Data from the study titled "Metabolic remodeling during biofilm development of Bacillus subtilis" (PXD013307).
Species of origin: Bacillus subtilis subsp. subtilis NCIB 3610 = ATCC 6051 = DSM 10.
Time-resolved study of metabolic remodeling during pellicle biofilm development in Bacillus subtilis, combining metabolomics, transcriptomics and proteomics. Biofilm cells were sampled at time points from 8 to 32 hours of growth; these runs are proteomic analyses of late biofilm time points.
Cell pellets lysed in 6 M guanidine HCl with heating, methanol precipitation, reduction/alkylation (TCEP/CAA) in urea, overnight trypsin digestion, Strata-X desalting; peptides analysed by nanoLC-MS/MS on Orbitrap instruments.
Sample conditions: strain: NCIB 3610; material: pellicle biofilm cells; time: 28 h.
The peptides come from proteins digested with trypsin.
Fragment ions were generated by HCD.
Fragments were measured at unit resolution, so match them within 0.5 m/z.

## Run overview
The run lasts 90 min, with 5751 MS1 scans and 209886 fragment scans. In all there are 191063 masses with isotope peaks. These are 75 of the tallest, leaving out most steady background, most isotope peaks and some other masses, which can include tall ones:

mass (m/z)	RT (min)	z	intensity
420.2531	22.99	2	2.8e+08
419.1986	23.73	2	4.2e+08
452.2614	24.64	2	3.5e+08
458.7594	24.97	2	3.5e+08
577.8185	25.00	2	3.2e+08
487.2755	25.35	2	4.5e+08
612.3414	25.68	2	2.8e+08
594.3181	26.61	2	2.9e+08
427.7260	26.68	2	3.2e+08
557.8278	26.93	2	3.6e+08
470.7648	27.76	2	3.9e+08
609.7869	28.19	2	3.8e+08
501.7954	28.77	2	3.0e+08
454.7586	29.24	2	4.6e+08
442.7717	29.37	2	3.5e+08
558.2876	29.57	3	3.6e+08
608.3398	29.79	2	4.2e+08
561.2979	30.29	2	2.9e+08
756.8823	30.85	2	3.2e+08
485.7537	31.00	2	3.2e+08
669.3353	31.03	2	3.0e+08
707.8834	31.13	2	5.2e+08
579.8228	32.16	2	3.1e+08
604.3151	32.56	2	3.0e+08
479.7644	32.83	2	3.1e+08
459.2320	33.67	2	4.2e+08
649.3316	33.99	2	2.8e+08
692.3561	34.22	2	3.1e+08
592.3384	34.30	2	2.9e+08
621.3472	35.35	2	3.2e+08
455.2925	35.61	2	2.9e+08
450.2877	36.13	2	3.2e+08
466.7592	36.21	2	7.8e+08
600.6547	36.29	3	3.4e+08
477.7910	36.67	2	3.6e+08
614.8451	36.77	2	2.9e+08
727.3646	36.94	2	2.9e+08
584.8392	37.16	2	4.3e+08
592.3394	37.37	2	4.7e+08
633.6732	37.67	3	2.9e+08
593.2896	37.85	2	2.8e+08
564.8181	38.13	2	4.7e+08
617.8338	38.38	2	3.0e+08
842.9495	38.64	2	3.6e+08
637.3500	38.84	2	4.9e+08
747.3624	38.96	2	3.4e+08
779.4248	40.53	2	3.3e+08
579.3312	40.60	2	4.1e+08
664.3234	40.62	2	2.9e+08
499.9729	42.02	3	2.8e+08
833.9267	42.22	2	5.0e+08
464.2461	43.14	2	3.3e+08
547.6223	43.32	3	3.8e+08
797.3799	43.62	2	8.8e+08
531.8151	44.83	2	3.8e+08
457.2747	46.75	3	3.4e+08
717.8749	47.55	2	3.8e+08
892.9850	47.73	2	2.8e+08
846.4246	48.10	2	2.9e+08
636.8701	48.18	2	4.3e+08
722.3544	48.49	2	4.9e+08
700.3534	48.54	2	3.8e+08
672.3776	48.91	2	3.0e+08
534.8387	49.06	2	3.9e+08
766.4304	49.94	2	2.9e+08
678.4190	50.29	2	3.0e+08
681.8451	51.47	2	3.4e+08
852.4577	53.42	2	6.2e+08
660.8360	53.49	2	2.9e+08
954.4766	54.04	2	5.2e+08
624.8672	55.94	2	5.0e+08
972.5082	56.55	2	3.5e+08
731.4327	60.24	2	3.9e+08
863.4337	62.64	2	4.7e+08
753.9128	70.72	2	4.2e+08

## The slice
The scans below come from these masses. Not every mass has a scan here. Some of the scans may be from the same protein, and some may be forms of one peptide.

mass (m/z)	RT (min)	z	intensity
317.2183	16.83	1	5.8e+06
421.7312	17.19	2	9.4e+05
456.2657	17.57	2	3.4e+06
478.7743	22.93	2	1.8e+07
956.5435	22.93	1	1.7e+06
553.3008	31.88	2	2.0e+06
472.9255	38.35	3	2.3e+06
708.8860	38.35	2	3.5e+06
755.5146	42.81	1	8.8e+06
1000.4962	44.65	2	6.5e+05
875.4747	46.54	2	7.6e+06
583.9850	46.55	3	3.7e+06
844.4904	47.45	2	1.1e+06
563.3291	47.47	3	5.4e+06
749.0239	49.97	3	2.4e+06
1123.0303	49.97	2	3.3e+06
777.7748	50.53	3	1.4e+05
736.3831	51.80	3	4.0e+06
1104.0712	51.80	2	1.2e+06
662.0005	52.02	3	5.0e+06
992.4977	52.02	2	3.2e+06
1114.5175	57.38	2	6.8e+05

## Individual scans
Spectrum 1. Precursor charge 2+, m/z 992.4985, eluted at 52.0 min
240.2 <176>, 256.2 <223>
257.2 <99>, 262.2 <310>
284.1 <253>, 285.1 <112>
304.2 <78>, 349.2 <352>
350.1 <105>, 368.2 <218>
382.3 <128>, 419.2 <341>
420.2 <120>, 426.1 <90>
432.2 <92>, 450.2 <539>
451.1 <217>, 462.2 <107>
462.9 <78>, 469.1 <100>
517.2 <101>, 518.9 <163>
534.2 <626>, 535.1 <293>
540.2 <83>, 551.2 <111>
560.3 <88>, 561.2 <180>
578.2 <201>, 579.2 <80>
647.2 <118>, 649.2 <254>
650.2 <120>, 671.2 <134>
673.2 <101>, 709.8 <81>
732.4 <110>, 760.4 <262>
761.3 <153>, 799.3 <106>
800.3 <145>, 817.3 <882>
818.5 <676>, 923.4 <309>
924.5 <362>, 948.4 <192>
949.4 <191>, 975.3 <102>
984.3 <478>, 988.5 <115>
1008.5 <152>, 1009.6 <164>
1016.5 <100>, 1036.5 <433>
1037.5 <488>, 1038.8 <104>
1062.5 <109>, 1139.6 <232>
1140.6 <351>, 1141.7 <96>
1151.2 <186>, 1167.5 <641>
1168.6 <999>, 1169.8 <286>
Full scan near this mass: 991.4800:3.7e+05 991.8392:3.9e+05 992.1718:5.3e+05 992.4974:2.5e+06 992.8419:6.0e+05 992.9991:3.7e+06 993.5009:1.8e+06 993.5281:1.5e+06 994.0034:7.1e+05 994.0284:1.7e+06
Labelled peaks: 262.2: y2+, 304.2: b2+, 349.2: y3+, 350.1: y3+ M+1, 419.2: b3+, 420.2: b3+ M+1, 432.2: y4-H2O+, 450.2: y4+, 451.1: y4+ M+1, 517.2: b4-NH3+, 518.9: b8++, 534.2: b4+, 535.1: b4+ M+1, 560.3: y5-H2O+, 561.2: y5-NH3+, 578.2: y5+, 579.2: y5+ M+1, 647.2: b5+, 649.2: y6+, 650.2: y6+ M+1, 732.4: a6+, 760.4: b6+, 761.3: b6+ M+1, 799.3: y8-H2O+, 800.3: y8-NH3+, 817.3: y8+, 923.4: b7+, 948.4: y9+, 1008.5: a8+, 1036.5: b8+, 1139.6: a9+, 1167.5: b9+
Peptide call: RFDDLLYLMPAAQTSDK (firm)
Source protein: Septum site-determining protein MinD (minD, Q01464)

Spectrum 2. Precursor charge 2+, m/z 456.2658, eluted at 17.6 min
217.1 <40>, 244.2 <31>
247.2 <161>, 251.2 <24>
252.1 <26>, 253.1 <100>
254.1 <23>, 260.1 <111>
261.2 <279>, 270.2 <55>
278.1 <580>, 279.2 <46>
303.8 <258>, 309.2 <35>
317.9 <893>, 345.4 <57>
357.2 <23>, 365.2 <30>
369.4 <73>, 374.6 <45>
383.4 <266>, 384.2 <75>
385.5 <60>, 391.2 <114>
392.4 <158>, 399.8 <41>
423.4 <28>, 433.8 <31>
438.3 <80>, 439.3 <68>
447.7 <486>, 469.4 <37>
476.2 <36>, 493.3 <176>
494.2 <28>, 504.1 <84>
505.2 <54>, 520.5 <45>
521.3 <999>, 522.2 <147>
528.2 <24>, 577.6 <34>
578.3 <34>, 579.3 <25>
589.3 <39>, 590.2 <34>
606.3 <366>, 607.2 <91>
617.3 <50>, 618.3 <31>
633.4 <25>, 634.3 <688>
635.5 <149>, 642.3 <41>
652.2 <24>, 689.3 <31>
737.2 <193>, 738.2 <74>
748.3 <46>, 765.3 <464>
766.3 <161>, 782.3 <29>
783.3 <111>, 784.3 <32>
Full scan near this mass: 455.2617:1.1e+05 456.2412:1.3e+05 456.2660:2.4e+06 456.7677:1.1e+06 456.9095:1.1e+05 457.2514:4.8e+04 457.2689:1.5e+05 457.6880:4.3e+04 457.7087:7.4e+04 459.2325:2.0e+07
Labelled peaks: 252.1: b2-H2O+, 253.1: b2-NH3+, 260.1: y2-H2O+, 261.2: b4++ or y2-NH3+, 270.2: b2+, 278.1: y2+, 317.9: b5++, 383.4: b6++, 391.2: y3+, 447.7: p-H2O++, 493.3: a4+, 521.3: b4+, 522.2: b4+ M+1, 617.3: b5-NH3+, 634.3: b5+, 635.5: b5+ M+1, 642.3: y5+, 748.3: b6-NH3+, 765.3: b6+, 766.3: b6+ M+1
Peptide call: IRNHLMK (firm)
Source protein: Septum site-determining protein MinD (minD, Q01464)

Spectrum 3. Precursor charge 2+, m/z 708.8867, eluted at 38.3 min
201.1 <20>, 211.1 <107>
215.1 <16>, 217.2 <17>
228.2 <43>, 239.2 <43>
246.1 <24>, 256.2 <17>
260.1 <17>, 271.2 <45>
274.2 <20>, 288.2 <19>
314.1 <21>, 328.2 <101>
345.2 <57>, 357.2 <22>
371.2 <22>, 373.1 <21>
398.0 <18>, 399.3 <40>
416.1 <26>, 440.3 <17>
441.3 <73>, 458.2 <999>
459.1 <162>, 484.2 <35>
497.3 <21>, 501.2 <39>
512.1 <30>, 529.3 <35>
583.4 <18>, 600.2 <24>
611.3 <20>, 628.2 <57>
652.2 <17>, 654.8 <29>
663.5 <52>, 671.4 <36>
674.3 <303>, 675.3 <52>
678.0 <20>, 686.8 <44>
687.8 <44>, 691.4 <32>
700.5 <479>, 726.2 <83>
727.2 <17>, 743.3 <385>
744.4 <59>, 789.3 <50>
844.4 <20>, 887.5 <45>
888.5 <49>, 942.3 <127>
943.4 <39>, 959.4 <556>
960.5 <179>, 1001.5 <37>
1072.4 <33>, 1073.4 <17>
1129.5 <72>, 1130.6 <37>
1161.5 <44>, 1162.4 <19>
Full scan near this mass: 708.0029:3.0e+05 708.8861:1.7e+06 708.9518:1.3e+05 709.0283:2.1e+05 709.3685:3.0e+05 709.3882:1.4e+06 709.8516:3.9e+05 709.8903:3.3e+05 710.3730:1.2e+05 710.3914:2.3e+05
Labelled peaks: 228.2: a2+, 239.2: b2-NH3+, 271.2: y2-NH3+, 288.2: y2+, 328.2: y3-NH3+, 345.2: y3+, 399.3: b3-NH3+, 416.1: b3+, 441.3: y4-NH3+, 458.2: y4+, 459.1: y4+ M+1, 529.3: b4+, 600.2: a5+, 611.3: b5-NH3+, 628.2: b5+, 674.3: y6+, 675.3: y6+ M+1, 726.2: b6-NH3+, 727.2: b6-NH3+ M+1, 743.3: b6+, 744.4: b6+ M+1, 789.3: y7+, 844.4: b7+, 888.5: y8+, 942.3: b8-NH3+, 943.4: b8-NH3+ M+1, 959.4: b8+, 960.5: b8+ M+1, 1001.5: y9+, 1072.4: b9+, 1073.4: b9+ M+1, 1129.5: b10+, 1130.6: b10+ M+1, 1161.5: y10+, 1162.4: y10+ M+1
Peptide call: RVC[Carbamidomethyl]LVDTDIGLR (firm)
Source protein: Septum site-determining protein MinD (minD, Q01464)

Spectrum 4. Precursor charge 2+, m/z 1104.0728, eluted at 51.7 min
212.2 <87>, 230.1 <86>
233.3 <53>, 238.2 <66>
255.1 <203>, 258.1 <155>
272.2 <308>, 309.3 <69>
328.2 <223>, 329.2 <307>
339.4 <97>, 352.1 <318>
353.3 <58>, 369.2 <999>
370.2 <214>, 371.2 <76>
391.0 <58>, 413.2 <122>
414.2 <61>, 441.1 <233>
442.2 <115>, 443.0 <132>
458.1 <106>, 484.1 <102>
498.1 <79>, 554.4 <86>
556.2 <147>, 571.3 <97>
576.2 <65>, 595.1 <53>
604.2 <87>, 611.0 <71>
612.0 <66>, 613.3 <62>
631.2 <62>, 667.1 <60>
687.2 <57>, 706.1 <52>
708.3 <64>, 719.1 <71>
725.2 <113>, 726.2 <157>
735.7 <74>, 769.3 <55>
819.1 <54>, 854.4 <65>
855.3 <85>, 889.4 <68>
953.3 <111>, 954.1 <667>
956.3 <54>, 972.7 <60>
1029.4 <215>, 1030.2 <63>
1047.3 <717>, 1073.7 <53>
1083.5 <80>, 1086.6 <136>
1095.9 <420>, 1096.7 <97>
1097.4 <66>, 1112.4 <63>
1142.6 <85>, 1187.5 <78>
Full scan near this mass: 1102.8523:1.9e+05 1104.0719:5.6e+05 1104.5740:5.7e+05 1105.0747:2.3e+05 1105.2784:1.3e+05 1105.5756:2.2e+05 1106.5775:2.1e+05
Labelled peaks: 255.1: y2-NH3+, 272.2: y2+, 369.2: y3+, 370.2: y3+ M+1, 441.1: b4-NH3+, 458.1: b4+, 556.2: y9++, 571.3: b5+, 708.3: y6-NH3+, 725.2: y6+, 819.1: y14++, 1095.9: p-NH3++
Peptide call: DADRIIGLLEQEENIEPPR (firm)
Source protein: Septum site-determining protein MinD (minD, Q01464)

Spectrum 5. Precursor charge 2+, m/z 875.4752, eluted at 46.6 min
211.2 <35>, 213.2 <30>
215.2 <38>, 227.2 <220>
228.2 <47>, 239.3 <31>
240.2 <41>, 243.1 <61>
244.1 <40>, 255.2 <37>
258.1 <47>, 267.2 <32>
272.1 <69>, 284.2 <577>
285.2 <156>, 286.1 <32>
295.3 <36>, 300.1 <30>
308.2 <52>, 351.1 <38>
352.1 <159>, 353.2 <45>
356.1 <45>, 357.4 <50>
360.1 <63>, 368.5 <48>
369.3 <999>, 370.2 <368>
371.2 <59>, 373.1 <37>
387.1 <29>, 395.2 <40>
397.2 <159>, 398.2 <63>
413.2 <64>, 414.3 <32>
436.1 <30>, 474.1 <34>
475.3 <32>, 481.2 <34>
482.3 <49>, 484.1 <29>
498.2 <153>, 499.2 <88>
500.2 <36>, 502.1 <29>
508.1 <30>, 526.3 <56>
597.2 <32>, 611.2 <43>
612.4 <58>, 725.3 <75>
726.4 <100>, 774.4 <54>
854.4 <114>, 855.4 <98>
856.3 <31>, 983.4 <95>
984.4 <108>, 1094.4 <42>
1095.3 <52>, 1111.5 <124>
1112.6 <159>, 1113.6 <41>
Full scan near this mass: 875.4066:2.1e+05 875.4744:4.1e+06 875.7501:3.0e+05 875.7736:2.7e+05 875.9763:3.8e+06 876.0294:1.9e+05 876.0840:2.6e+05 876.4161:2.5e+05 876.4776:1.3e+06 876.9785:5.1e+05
Relative to scan 4, this peptide measures about 457.20 Da lighter. Recurring here: that scan's y2+, y3+ and y6+.
Labelled peaks: 227.2: b2+, 272.1: y2+, 284.2: b3+, 351.1: y3-H2O+, 352.1: y3-NH3+, 353.2: y3-NH3+ M+1, 369.3: y3+, 397.2: b4+, 481.2: y4-NH3+, 482.3: a5+, 498.2: y4+, 611.2: y5+, 725.3: y6+, 854.4: y7+, 983.4: y8+, 1111.5: y9+
Peptide call: IIGLLEQEENIEPPR (firm)
Source protein: Septum site-determining protein MinD (minD, Q01464)

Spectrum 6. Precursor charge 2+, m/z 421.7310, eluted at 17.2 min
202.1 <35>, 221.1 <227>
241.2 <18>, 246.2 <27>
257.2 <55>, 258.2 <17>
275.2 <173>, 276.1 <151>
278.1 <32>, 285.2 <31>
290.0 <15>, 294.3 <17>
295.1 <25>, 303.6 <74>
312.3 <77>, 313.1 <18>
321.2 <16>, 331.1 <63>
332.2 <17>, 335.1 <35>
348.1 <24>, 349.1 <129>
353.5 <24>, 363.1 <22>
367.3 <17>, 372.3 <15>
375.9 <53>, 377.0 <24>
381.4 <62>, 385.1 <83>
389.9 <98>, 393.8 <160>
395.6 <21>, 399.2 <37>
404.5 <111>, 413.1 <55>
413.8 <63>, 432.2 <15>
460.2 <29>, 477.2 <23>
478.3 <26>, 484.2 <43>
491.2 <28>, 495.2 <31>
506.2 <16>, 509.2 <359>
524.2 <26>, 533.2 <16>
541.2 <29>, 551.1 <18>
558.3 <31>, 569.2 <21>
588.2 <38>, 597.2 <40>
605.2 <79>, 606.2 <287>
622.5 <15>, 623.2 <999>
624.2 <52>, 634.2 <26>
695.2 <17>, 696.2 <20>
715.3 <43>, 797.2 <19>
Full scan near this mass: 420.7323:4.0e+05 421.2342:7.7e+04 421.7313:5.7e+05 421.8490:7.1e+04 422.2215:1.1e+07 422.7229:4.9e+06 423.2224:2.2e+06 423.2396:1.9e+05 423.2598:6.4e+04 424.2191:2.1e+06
Labelled peaks: 246.2: y2+, 257.2: a2+, 285.2: b2+, 385.1: a3+, 484.2: b4+, 558.3: y5+, 597.2: b5+
Peptide call: M[Oxidation]HQALVK (good)
Source protein: Septum site-determining protein MinD (minD, Q01464)

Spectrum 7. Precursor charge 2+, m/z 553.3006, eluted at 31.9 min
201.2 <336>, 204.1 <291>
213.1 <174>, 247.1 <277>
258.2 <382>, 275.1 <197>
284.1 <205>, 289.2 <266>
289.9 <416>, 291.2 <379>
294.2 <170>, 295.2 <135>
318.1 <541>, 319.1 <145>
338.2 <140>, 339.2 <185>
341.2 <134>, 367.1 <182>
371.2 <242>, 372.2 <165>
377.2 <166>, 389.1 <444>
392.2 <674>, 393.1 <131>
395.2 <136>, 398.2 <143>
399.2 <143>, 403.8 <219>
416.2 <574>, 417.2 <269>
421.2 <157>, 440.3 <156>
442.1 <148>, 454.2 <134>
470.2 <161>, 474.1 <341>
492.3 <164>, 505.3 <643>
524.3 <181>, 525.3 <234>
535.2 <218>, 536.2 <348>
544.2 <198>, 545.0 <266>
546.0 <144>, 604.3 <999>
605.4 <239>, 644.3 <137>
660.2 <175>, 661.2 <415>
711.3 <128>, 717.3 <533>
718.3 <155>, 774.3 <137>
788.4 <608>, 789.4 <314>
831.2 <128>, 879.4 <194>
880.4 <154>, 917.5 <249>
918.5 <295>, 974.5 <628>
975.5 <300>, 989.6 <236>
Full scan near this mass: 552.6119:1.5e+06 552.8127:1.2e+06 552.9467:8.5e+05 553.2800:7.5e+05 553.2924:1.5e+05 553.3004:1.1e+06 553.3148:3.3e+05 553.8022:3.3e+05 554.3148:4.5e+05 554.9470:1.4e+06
Labelled peaks: 204.1: y2+, 291.2: y3+, 318.1: b3+, 371.2: b4-H2O+, 389.1: b4+, 392.2: y4+, 393.1: y4+ M+1, 505.3: y5+, 544.2: p-H2O++, 604.3: y6+, 605.4: y6+ M+1, 717.3: y7+, 718.3: y7+ M+1, 788.4: y8+, 789.4: y8+ M+1, 917.5: y9+, 974.5: y10+, 975.5: y10+ M+1
Peptide call: MGEAIVITSGK (firm)
Source protein: Septum site-determining protein MinD (minD, Q01464)

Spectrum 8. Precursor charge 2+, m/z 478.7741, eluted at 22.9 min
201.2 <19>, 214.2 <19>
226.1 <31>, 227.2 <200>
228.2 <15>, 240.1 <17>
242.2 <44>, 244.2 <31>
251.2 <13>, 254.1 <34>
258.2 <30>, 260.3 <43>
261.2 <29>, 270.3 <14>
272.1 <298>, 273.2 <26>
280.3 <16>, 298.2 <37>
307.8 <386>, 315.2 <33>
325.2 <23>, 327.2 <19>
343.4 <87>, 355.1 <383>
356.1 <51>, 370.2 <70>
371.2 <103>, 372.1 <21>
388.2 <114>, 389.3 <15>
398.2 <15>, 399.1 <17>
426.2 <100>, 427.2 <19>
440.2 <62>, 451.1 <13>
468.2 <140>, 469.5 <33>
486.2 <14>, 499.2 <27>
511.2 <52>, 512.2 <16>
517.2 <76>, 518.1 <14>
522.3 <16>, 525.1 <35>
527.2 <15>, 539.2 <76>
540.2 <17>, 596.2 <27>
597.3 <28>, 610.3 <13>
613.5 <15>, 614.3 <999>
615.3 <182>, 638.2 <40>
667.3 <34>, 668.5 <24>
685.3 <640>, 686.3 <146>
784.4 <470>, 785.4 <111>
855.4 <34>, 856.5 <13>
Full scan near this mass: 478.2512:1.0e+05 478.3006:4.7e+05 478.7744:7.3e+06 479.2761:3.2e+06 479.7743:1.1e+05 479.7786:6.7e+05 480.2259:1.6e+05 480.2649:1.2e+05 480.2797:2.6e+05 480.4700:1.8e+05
Labelled peaks: 242.2: y2-H2O+, 244.2: a3+, 254.1: b3-H2O+, 260.3: y2+, 272.1: b3+, 307.8: y5++, 315.2: a4+, 325.2: b4-H2O+, 343.4: y6++ or b4+, 370.2: y3-H2O+, 371.2: y3-NH3+, 372.1: y3-NH3+ M+1, 388.2: y3+, 389.3: y3+ M+1, 440.2: b5+, 499.2: y4-H2O+, 517.2: y4+, 518.1: y4+ M+1, 596.2: y5-H2O+, 597.3: y5-NH3+, 614.3: y5+, 615.3: y5+ M+1, 667.3: y6-H2O+, 685.3: y6+, 686.3: y6+ M+1, 784.4: y7+, 785.4: y7+ M+1, 855.4: y8+, 856.5: y8+ M+1
Peptide call: TAVAPEQIK (firm)
Source protein: Septum site-determining protein MinD (minD, Q01464)

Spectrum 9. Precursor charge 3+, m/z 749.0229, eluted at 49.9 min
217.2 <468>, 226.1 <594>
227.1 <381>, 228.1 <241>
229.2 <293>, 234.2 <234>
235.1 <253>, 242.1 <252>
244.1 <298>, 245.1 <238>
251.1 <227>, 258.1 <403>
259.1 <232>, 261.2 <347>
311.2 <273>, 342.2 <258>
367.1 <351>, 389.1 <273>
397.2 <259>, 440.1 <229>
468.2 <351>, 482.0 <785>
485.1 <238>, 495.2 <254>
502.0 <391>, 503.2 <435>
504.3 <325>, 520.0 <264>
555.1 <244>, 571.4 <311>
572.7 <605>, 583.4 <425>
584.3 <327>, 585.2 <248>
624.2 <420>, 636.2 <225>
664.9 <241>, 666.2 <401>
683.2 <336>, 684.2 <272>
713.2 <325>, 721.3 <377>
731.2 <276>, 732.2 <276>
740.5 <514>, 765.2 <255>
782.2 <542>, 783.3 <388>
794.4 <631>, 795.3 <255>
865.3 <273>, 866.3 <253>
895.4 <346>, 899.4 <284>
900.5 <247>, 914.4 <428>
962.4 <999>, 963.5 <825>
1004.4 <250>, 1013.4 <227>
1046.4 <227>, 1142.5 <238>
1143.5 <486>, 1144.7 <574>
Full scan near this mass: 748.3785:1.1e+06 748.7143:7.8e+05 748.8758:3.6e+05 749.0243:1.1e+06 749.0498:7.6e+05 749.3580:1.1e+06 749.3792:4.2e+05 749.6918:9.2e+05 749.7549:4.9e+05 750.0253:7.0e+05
Labelled peaks: 258.1: b2+, 367.1: y3+, 482.0: y9++, 495.2: y4+, 503.2: b4-NH3+, 520.0: b4+, 624.2: y5+, 666.2: b5-NH3+, 683.2: b5+, 765.2: b6-NH3+, 782.2: y14++ or b6+, 794.4: y7+, 795.3: y7+ M+1, 865.3: y8+, 895.4: b7+, 962.4: y9+
Peptide call: QEFDYVIIDC[Carbamidomethyl]PAGIEQGYK (firm)
Source protein: Septum site-determining protein MinD (minD, Q01464)

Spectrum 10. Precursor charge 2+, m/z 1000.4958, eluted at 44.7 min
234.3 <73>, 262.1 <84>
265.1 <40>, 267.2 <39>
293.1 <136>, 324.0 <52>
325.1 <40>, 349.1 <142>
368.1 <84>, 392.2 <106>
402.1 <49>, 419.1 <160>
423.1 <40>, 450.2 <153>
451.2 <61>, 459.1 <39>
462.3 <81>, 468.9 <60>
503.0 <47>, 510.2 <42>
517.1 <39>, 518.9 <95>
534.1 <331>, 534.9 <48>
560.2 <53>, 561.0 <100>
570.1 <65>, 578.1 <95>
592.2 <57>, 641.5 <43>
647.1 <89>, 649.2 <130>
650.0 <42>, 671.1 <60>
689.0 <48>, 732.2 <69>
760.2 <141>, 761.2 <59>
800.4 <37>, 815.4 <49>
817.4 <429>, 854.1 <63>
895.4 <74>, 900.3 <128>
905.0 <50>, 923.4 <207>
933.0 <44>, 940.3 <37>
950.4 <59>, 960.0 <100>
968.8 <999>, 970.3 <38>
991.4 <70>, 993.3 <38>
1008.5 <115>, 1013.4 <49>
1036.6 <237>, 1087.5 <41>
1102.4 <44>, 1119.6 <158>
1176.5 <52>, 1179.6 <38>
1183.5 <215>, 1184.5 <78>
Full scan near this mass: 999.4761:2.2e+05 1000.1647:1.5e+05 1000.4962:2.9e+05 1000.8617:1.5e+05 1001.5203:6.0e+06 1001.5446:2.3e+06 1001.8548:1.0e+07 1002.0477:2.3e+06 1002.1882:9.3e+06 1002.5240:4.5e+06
Relative to scan 1, this peptide measures about 15.99 Da heavier. The peaks in common include that scan's b8+, b8++, y2+, y3+, y4+, y5+, y6+ and y8+. Shifted by that mass: scan 1's b9+ to 1183.5.
Labelled peaks: 262.1: y2+, 349.1: y3+, 402.1: b3-NH3+, 419.1: b3+, 450.2: y4+, 451.2: y4+ M+1, 517.1: b4-NH3+, 518.9: b8++, 534.1: b4+, 534.9: b4+ M+1, 560.2: y5-H2O+, 578.1: y5+, 647.1: b5+, 649.2: y6+, 732.2: a6+, 760.2: b6+, 761.2: b6+ M+1, 800.4: y8-NH3+, 817.4: y8+, 895.4: a7+, 923.4: b7+, 991.4: p-H2O++, 1008.5: a8+, 1036.6: b8+, 1183.5: b9+, 1184.5: b9+ M+1
Peptide call: RFDDLLYLM[Oxidation]PAAQTSDK (firm)
Source protein: Septum site-determining protein MinD (minD, Q01464)

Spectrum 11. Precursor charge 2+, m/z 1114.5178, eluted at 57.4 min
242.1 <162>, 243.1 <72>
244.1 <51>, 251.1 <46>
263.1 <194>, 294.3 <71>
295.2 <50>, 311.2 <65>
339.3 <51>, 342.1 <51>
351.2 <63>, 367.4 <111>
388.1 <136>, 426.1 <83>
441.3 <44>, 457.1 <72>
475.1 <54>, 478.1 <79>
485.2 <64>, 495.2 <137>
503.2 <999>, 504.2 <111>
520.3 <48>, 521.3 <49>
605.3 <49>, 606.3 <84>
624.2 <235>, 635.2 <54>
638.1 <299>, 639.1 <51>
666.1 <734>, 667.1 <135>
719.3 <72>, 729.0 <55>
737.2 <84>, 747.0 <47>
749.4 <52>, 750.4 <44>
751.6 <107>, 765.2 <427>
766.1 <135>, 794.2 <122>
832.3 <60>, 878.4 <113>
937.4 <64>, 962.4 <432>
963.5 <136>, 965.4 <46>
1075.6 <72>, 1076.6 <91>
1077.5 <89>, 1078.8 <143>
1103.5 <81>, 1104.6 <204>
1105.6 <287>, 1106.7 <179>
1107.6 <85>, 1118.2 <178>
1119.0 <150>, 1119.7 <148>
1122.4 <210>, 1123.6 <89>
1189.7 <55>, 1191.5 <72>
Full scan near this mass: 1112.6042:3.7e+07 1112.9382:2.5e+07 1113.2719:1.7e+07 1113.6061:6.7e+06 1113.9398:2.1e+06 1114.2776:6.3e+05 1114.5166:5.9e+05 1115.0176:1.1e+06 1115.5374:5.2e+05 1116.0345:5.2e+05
Relative to scan 9, this peptide measures about 17.03 Da lighter. Recurring here: that scan's y3+, y4+, y5+, y7+ and y9+. Shifted by that mass: that scan's b4+ to 503.2, b5+ to 666.1, b7+ to 878.4.
Labelled peaks: 367.4: y3+, 388.1: b3+, 475.1: a4+, 478.1: y4-NH3+, 485.2: b4-H2O+, 495.2: y4+, 503.2: b4+, 504.2: b4+ M+1, 606.3: y5-H2O+, 624.2: y5+, 638.1: a5+, 666.1: b5+, 667.1: b5+ M+1, 719.3: y6-H2O+, 737.2: y6+ or a6+, 765.2: b6+, 766.1: b6+ M+1, 794.2: y7+, 878.4: b7+, 962.4: y9+, 1105.6: p-H2O++, 1122.4: y10+, 1123.6: y10+ M+1
Peptide call: [Gln->pyro-Glu]-QEFDYVIIDC[Carbamidomethyl]PAGIEQGYK (firm)
Source protein: Septum site-determining protein MinD (minD, Q01464)

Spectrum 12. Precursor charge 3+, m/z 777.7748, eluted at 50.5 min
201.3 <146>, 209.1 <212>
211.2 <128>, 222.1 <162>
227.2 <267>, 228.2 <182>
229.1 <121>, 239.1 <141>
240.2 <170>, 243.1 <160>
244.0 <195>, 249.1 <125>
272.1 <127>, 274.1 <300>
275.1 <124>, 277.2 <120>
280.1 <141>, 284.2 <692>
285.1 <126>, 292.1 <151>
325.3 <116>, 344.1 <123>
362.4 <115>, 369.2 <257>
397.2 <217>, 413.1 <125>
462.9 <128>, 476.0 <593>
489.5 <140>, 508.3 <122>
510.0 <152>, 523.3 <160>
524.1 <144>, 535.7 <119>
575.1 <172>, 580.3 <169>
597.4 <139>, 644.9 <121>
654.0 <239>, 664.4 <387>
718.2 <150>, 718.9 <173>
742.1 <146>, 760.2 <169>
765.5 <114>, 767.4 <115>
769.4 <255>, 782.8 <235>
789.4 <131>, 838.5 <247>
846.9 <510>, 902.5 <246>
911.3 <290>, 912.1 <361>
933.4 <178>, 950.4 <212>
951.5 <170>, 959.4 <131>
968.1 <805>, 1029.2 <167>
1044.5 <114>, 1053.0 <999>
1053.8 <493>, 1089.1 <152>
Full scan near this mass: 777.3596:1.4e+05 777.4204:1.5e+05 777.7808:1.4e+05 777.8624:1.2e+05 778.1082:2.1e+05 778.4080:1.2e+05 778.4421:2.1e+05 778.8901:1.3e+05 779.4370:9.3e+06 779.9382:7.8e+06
Relative to scan 5, this peptide measures about 581.37 Da heavier. The peaks in common include that scan's b2+, b3+ and b4+.
Labelled peaks: 209.1: b2-H2O+, 227.2: b2+, 284.2: b3+, 397.2: b4+, 476.0: y8++, 654.0: y11++, 767.4: b7+, 782.8: y13++, 846.9: y14++, 911.3: y15++, 968.1: y16++, 1053.0: y18++
Peptide call: IIGLLEQEENIEPPRLVVNR (firm)
Source protein: Septum site-determining protein MinD (minD, Q01464)

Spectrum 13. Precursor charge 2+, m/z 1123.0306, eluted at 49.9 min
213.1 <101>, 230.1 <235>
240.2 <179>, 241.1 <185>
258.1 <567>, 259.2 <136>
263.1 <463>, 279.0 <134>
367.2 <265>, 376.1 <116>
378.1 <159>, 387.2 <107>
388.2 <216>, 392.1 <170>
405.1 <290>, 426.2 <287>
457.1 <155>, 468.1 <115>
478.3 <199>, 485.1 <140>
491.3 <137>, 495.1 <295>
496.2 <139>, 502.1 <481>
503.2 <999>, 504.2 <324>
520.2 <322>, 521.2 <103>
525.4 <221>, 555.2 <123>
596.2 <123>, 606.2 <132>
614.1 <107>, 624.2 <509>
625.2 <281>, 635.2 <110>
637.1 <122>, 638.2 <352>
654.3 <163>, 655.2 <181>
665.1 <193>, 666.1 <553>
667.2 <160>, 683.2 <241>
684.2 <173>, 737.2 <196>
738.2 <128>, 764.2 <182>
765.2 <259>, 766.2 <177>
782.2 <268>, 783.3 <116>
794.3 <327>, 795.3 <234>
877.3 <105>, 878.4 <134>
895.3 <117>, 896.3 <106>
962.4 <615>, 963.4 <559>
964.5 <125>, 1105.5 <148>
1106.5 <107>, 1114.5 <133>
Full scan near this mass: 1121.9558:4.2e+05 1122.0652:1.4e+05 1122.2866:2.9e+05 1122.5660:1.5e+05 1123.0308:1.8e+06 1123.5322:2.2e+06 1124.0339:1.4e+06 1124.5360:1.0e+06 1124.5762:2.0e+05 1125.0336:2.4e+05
The same neutral mass as scan 9, at another charge and at about the same time. The peaks in common include scan 9's b4+, b5+, b7+, y3+, y4+, y5+, y7+ and y9+.
Labelled peaks: 230.1: a2+, 241.1: b2-NH3+, 258.1: b2+, 367.2: y3+, 387.2: b3-H2O+, 388.2: b3-NH3+, 405.1: b3+, 495.1: y4+, 502.1: b4-H2O+, 503.2: b4-NH3+, 504.2: b4-NH3+ M+1, 520.2: b4+, 521.2: b4+ M+1, 606.2: y5-H2O+, 624.2: y5+, 655.2: a5+, 666.1: b5-NH3+, 667.2: b5-NH3+ M+1, 683.2: b5+, 737.2: y6+, 764.2: b6-H2O+, 765.2: b6-NH3+, 782.2: b6+ or y14++, 794.3: y7+, 877.3: b7-H2O+, 878.4: b7-NH3+, 895.3: b7+, 962.4: y9+, 1105.5: b9-H2O+
Peptide call: QEFDYVIIDC[Carbamidomethyl]PAGIEQGYK (firm)
Source protein: Septum site-determining protein MinD (minD, Q01464)

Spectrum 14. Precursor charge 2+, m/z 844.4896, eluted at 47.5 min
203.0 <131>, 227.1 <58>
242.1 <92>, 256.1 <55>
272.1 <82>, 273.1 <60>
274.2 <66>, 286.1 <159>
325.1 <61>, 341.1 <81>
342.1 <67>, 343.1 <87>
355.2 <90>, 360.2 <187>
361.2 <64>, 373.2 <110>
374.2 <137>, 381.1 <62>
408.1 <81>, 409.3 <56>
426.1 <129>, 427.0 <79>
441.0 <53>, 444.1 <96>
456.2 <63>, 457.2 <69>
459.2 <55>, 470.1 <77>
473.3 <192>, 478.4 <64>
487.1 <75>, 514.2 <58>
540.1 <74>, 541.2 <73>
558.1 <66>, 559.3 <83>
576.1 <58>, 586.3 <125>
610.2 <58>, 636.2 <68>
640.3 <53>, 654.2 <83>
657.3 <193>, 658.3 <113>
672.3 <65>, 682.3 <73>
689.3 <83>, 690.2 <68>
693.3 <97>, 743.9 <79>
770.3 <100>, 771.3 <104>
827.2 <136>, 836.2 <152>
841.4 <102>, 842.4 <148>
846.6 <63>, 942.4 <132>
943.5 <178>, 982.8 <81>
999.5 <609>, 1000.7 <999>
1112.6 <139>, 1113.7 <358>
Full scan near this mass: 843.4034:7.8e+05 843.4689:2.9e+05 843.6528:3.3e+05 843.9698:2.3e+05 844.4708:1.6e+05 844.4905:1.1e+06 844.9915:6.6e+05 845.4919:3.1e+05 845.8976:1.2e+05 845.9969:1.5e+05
Labelled peaks: 203.0: b2+, 286.1: b3-H2O+ or y2-NH3+, 343.1: y3-NH3+, 360.2: y3+, 361.2: y3+ M+1, 373.2: b4-H2O+, 444.1: b5-H2O+, 456.2: y4-NH3+, 473.3: y4+, 558.1: b6-H2O+, 559.3: b6-NH3+, 576.1: b6+, 586.3: y5+, 657.3: y6+, 672.3: b7-NH3+, 689.3: b7+, 770.3: y7+, 841.4: y8+, 942.4: y9+, 999.5: y10+, 1112.6: y11+
Peptide call: TTTSANLGTALAILGKR (firm)
Source protein: Septum site-determining protein MinD (minD, Q01464)

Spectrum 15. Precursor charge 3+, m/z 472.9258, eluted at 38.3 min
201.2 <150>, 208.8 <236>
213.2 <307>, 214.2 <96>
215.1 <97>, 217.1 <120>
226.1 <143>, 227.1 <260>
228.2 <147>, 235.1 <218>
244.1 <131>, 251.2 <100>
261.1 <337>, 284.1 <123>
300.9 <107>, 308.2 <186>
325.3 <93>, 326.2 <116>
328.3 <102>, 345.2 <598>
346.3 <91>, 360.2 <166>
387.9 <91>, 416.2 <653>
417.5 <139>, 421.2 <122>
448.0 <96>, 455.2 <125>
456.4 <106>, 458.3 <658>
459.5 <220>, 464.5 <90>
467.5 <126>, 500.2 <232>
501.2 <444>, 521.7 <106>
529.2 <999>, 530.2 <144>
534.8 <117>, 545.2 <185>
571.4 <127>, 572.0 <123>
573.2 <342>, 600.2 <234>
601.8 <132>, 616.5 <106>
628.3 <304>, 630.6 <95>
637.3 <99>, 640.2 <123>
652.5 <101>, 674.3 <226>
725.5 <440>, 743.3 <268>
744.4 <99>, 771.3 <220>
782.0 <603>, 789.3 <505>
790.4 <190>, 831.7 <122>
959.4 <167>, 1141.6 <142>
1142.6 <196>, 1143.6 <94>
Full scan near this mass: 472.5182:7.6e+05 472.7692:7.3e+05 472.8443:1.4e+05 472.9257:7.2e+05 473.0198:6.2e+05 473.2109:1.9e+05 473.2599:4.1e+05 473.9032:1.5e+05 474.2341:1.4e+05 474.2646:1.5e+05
The same neutral mass as scan 3, in a different charge state and at about the same time. The peaks in common include that scan's b4+, b5+, b6+, b8+, y3+, y4+, y6+ and y7+.
Labelled peaks: 208.8: b3++, 345.2: y3+, 416.2: b3+, 458.3: y4+, 459.5: y4+ M+1, 501.2: y9++, 529.2: b4+, 530.2: b4+ M+1, 573.2: y5+, 628.3: b5+, 674.3: y6+, 743.3: b6+, 744.4: b6+ M+1, 771.3: y7-H2O+, 789.3: y7+, 790.4: y7+ M+1, 959.4: b8+
Peptide call: RVC[Carbamidomethyl]LVDTDIGLR (firm)
Source protein: Septum site-determining protein MinD (minD, Q01464)

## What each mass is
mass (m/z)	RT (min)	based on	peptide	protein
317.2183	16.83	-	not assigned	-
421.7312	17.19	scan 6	M[Oxidation]HQALVK	minD
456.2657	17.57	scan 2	IRNHLMK	minD
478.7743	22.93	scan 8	TAVAPEQIK	minD
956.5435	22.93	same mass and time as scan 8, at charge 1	TAVAPEQIK	minD
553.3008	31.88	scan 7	MGEAIVITSGK	minD
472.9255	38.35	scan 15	RVC[Carbamidomethyl]LVDTDIGLR	minD
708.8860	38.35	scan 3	RVC[Carbamidomethyl]LVDTDIGLR	minD
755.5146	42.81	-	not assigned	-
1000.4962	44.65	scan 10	RFDDLLYLM[Oxidation]PAAQTSDK	minD
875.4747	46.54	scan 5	IIGLLEQEENIEPPR	minD
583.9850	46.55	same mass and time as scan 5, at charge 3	IIGLLEQEENIEPPR	minD
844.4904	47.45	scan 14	TTTSANLGTALAILGKR	minD
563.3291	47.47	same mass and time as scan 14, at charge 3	TTTSANLGTALAILGKR	minD
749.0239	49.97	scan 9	QEFDYVIIDC[Carbamidomethyl]PAGIEQGYK	minD
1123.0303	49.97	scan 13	QEFDYVIIDC[Carbamidomethyl]PAGIEQGYK	minD
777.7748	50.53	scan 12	IIGLLEQEENIEPPRLVVNR	minD
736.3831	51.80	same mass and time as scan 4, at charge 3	DADRIIGLLEQEENIEPPR	minD
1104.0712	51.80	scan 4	DADRIIGLLEQEENIEPPR	minD
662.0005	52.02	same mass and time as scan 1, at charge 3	RFDDLLYLMPAAQTSDK	minD
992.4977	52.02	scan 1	RFDDLLYLMPAAQTSDK	minD
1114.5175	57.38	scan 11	[Gln->pyro-Glu]-QEFDYVIIDC[Carbamidomethyl]PAGIEQGYK	minD

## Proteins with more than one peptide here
- Scans 1, 2, 3, 4, 5, 6, 7, 8, 9, 10, 11, 12, 13, 14 and 15: 11 peptides of Septum site-determining protein MinD (minD, Q01464). These scans cover residues 1-11, 17-44, 70-76, 79-104, 112-130 and 152-182 of its 268 residues.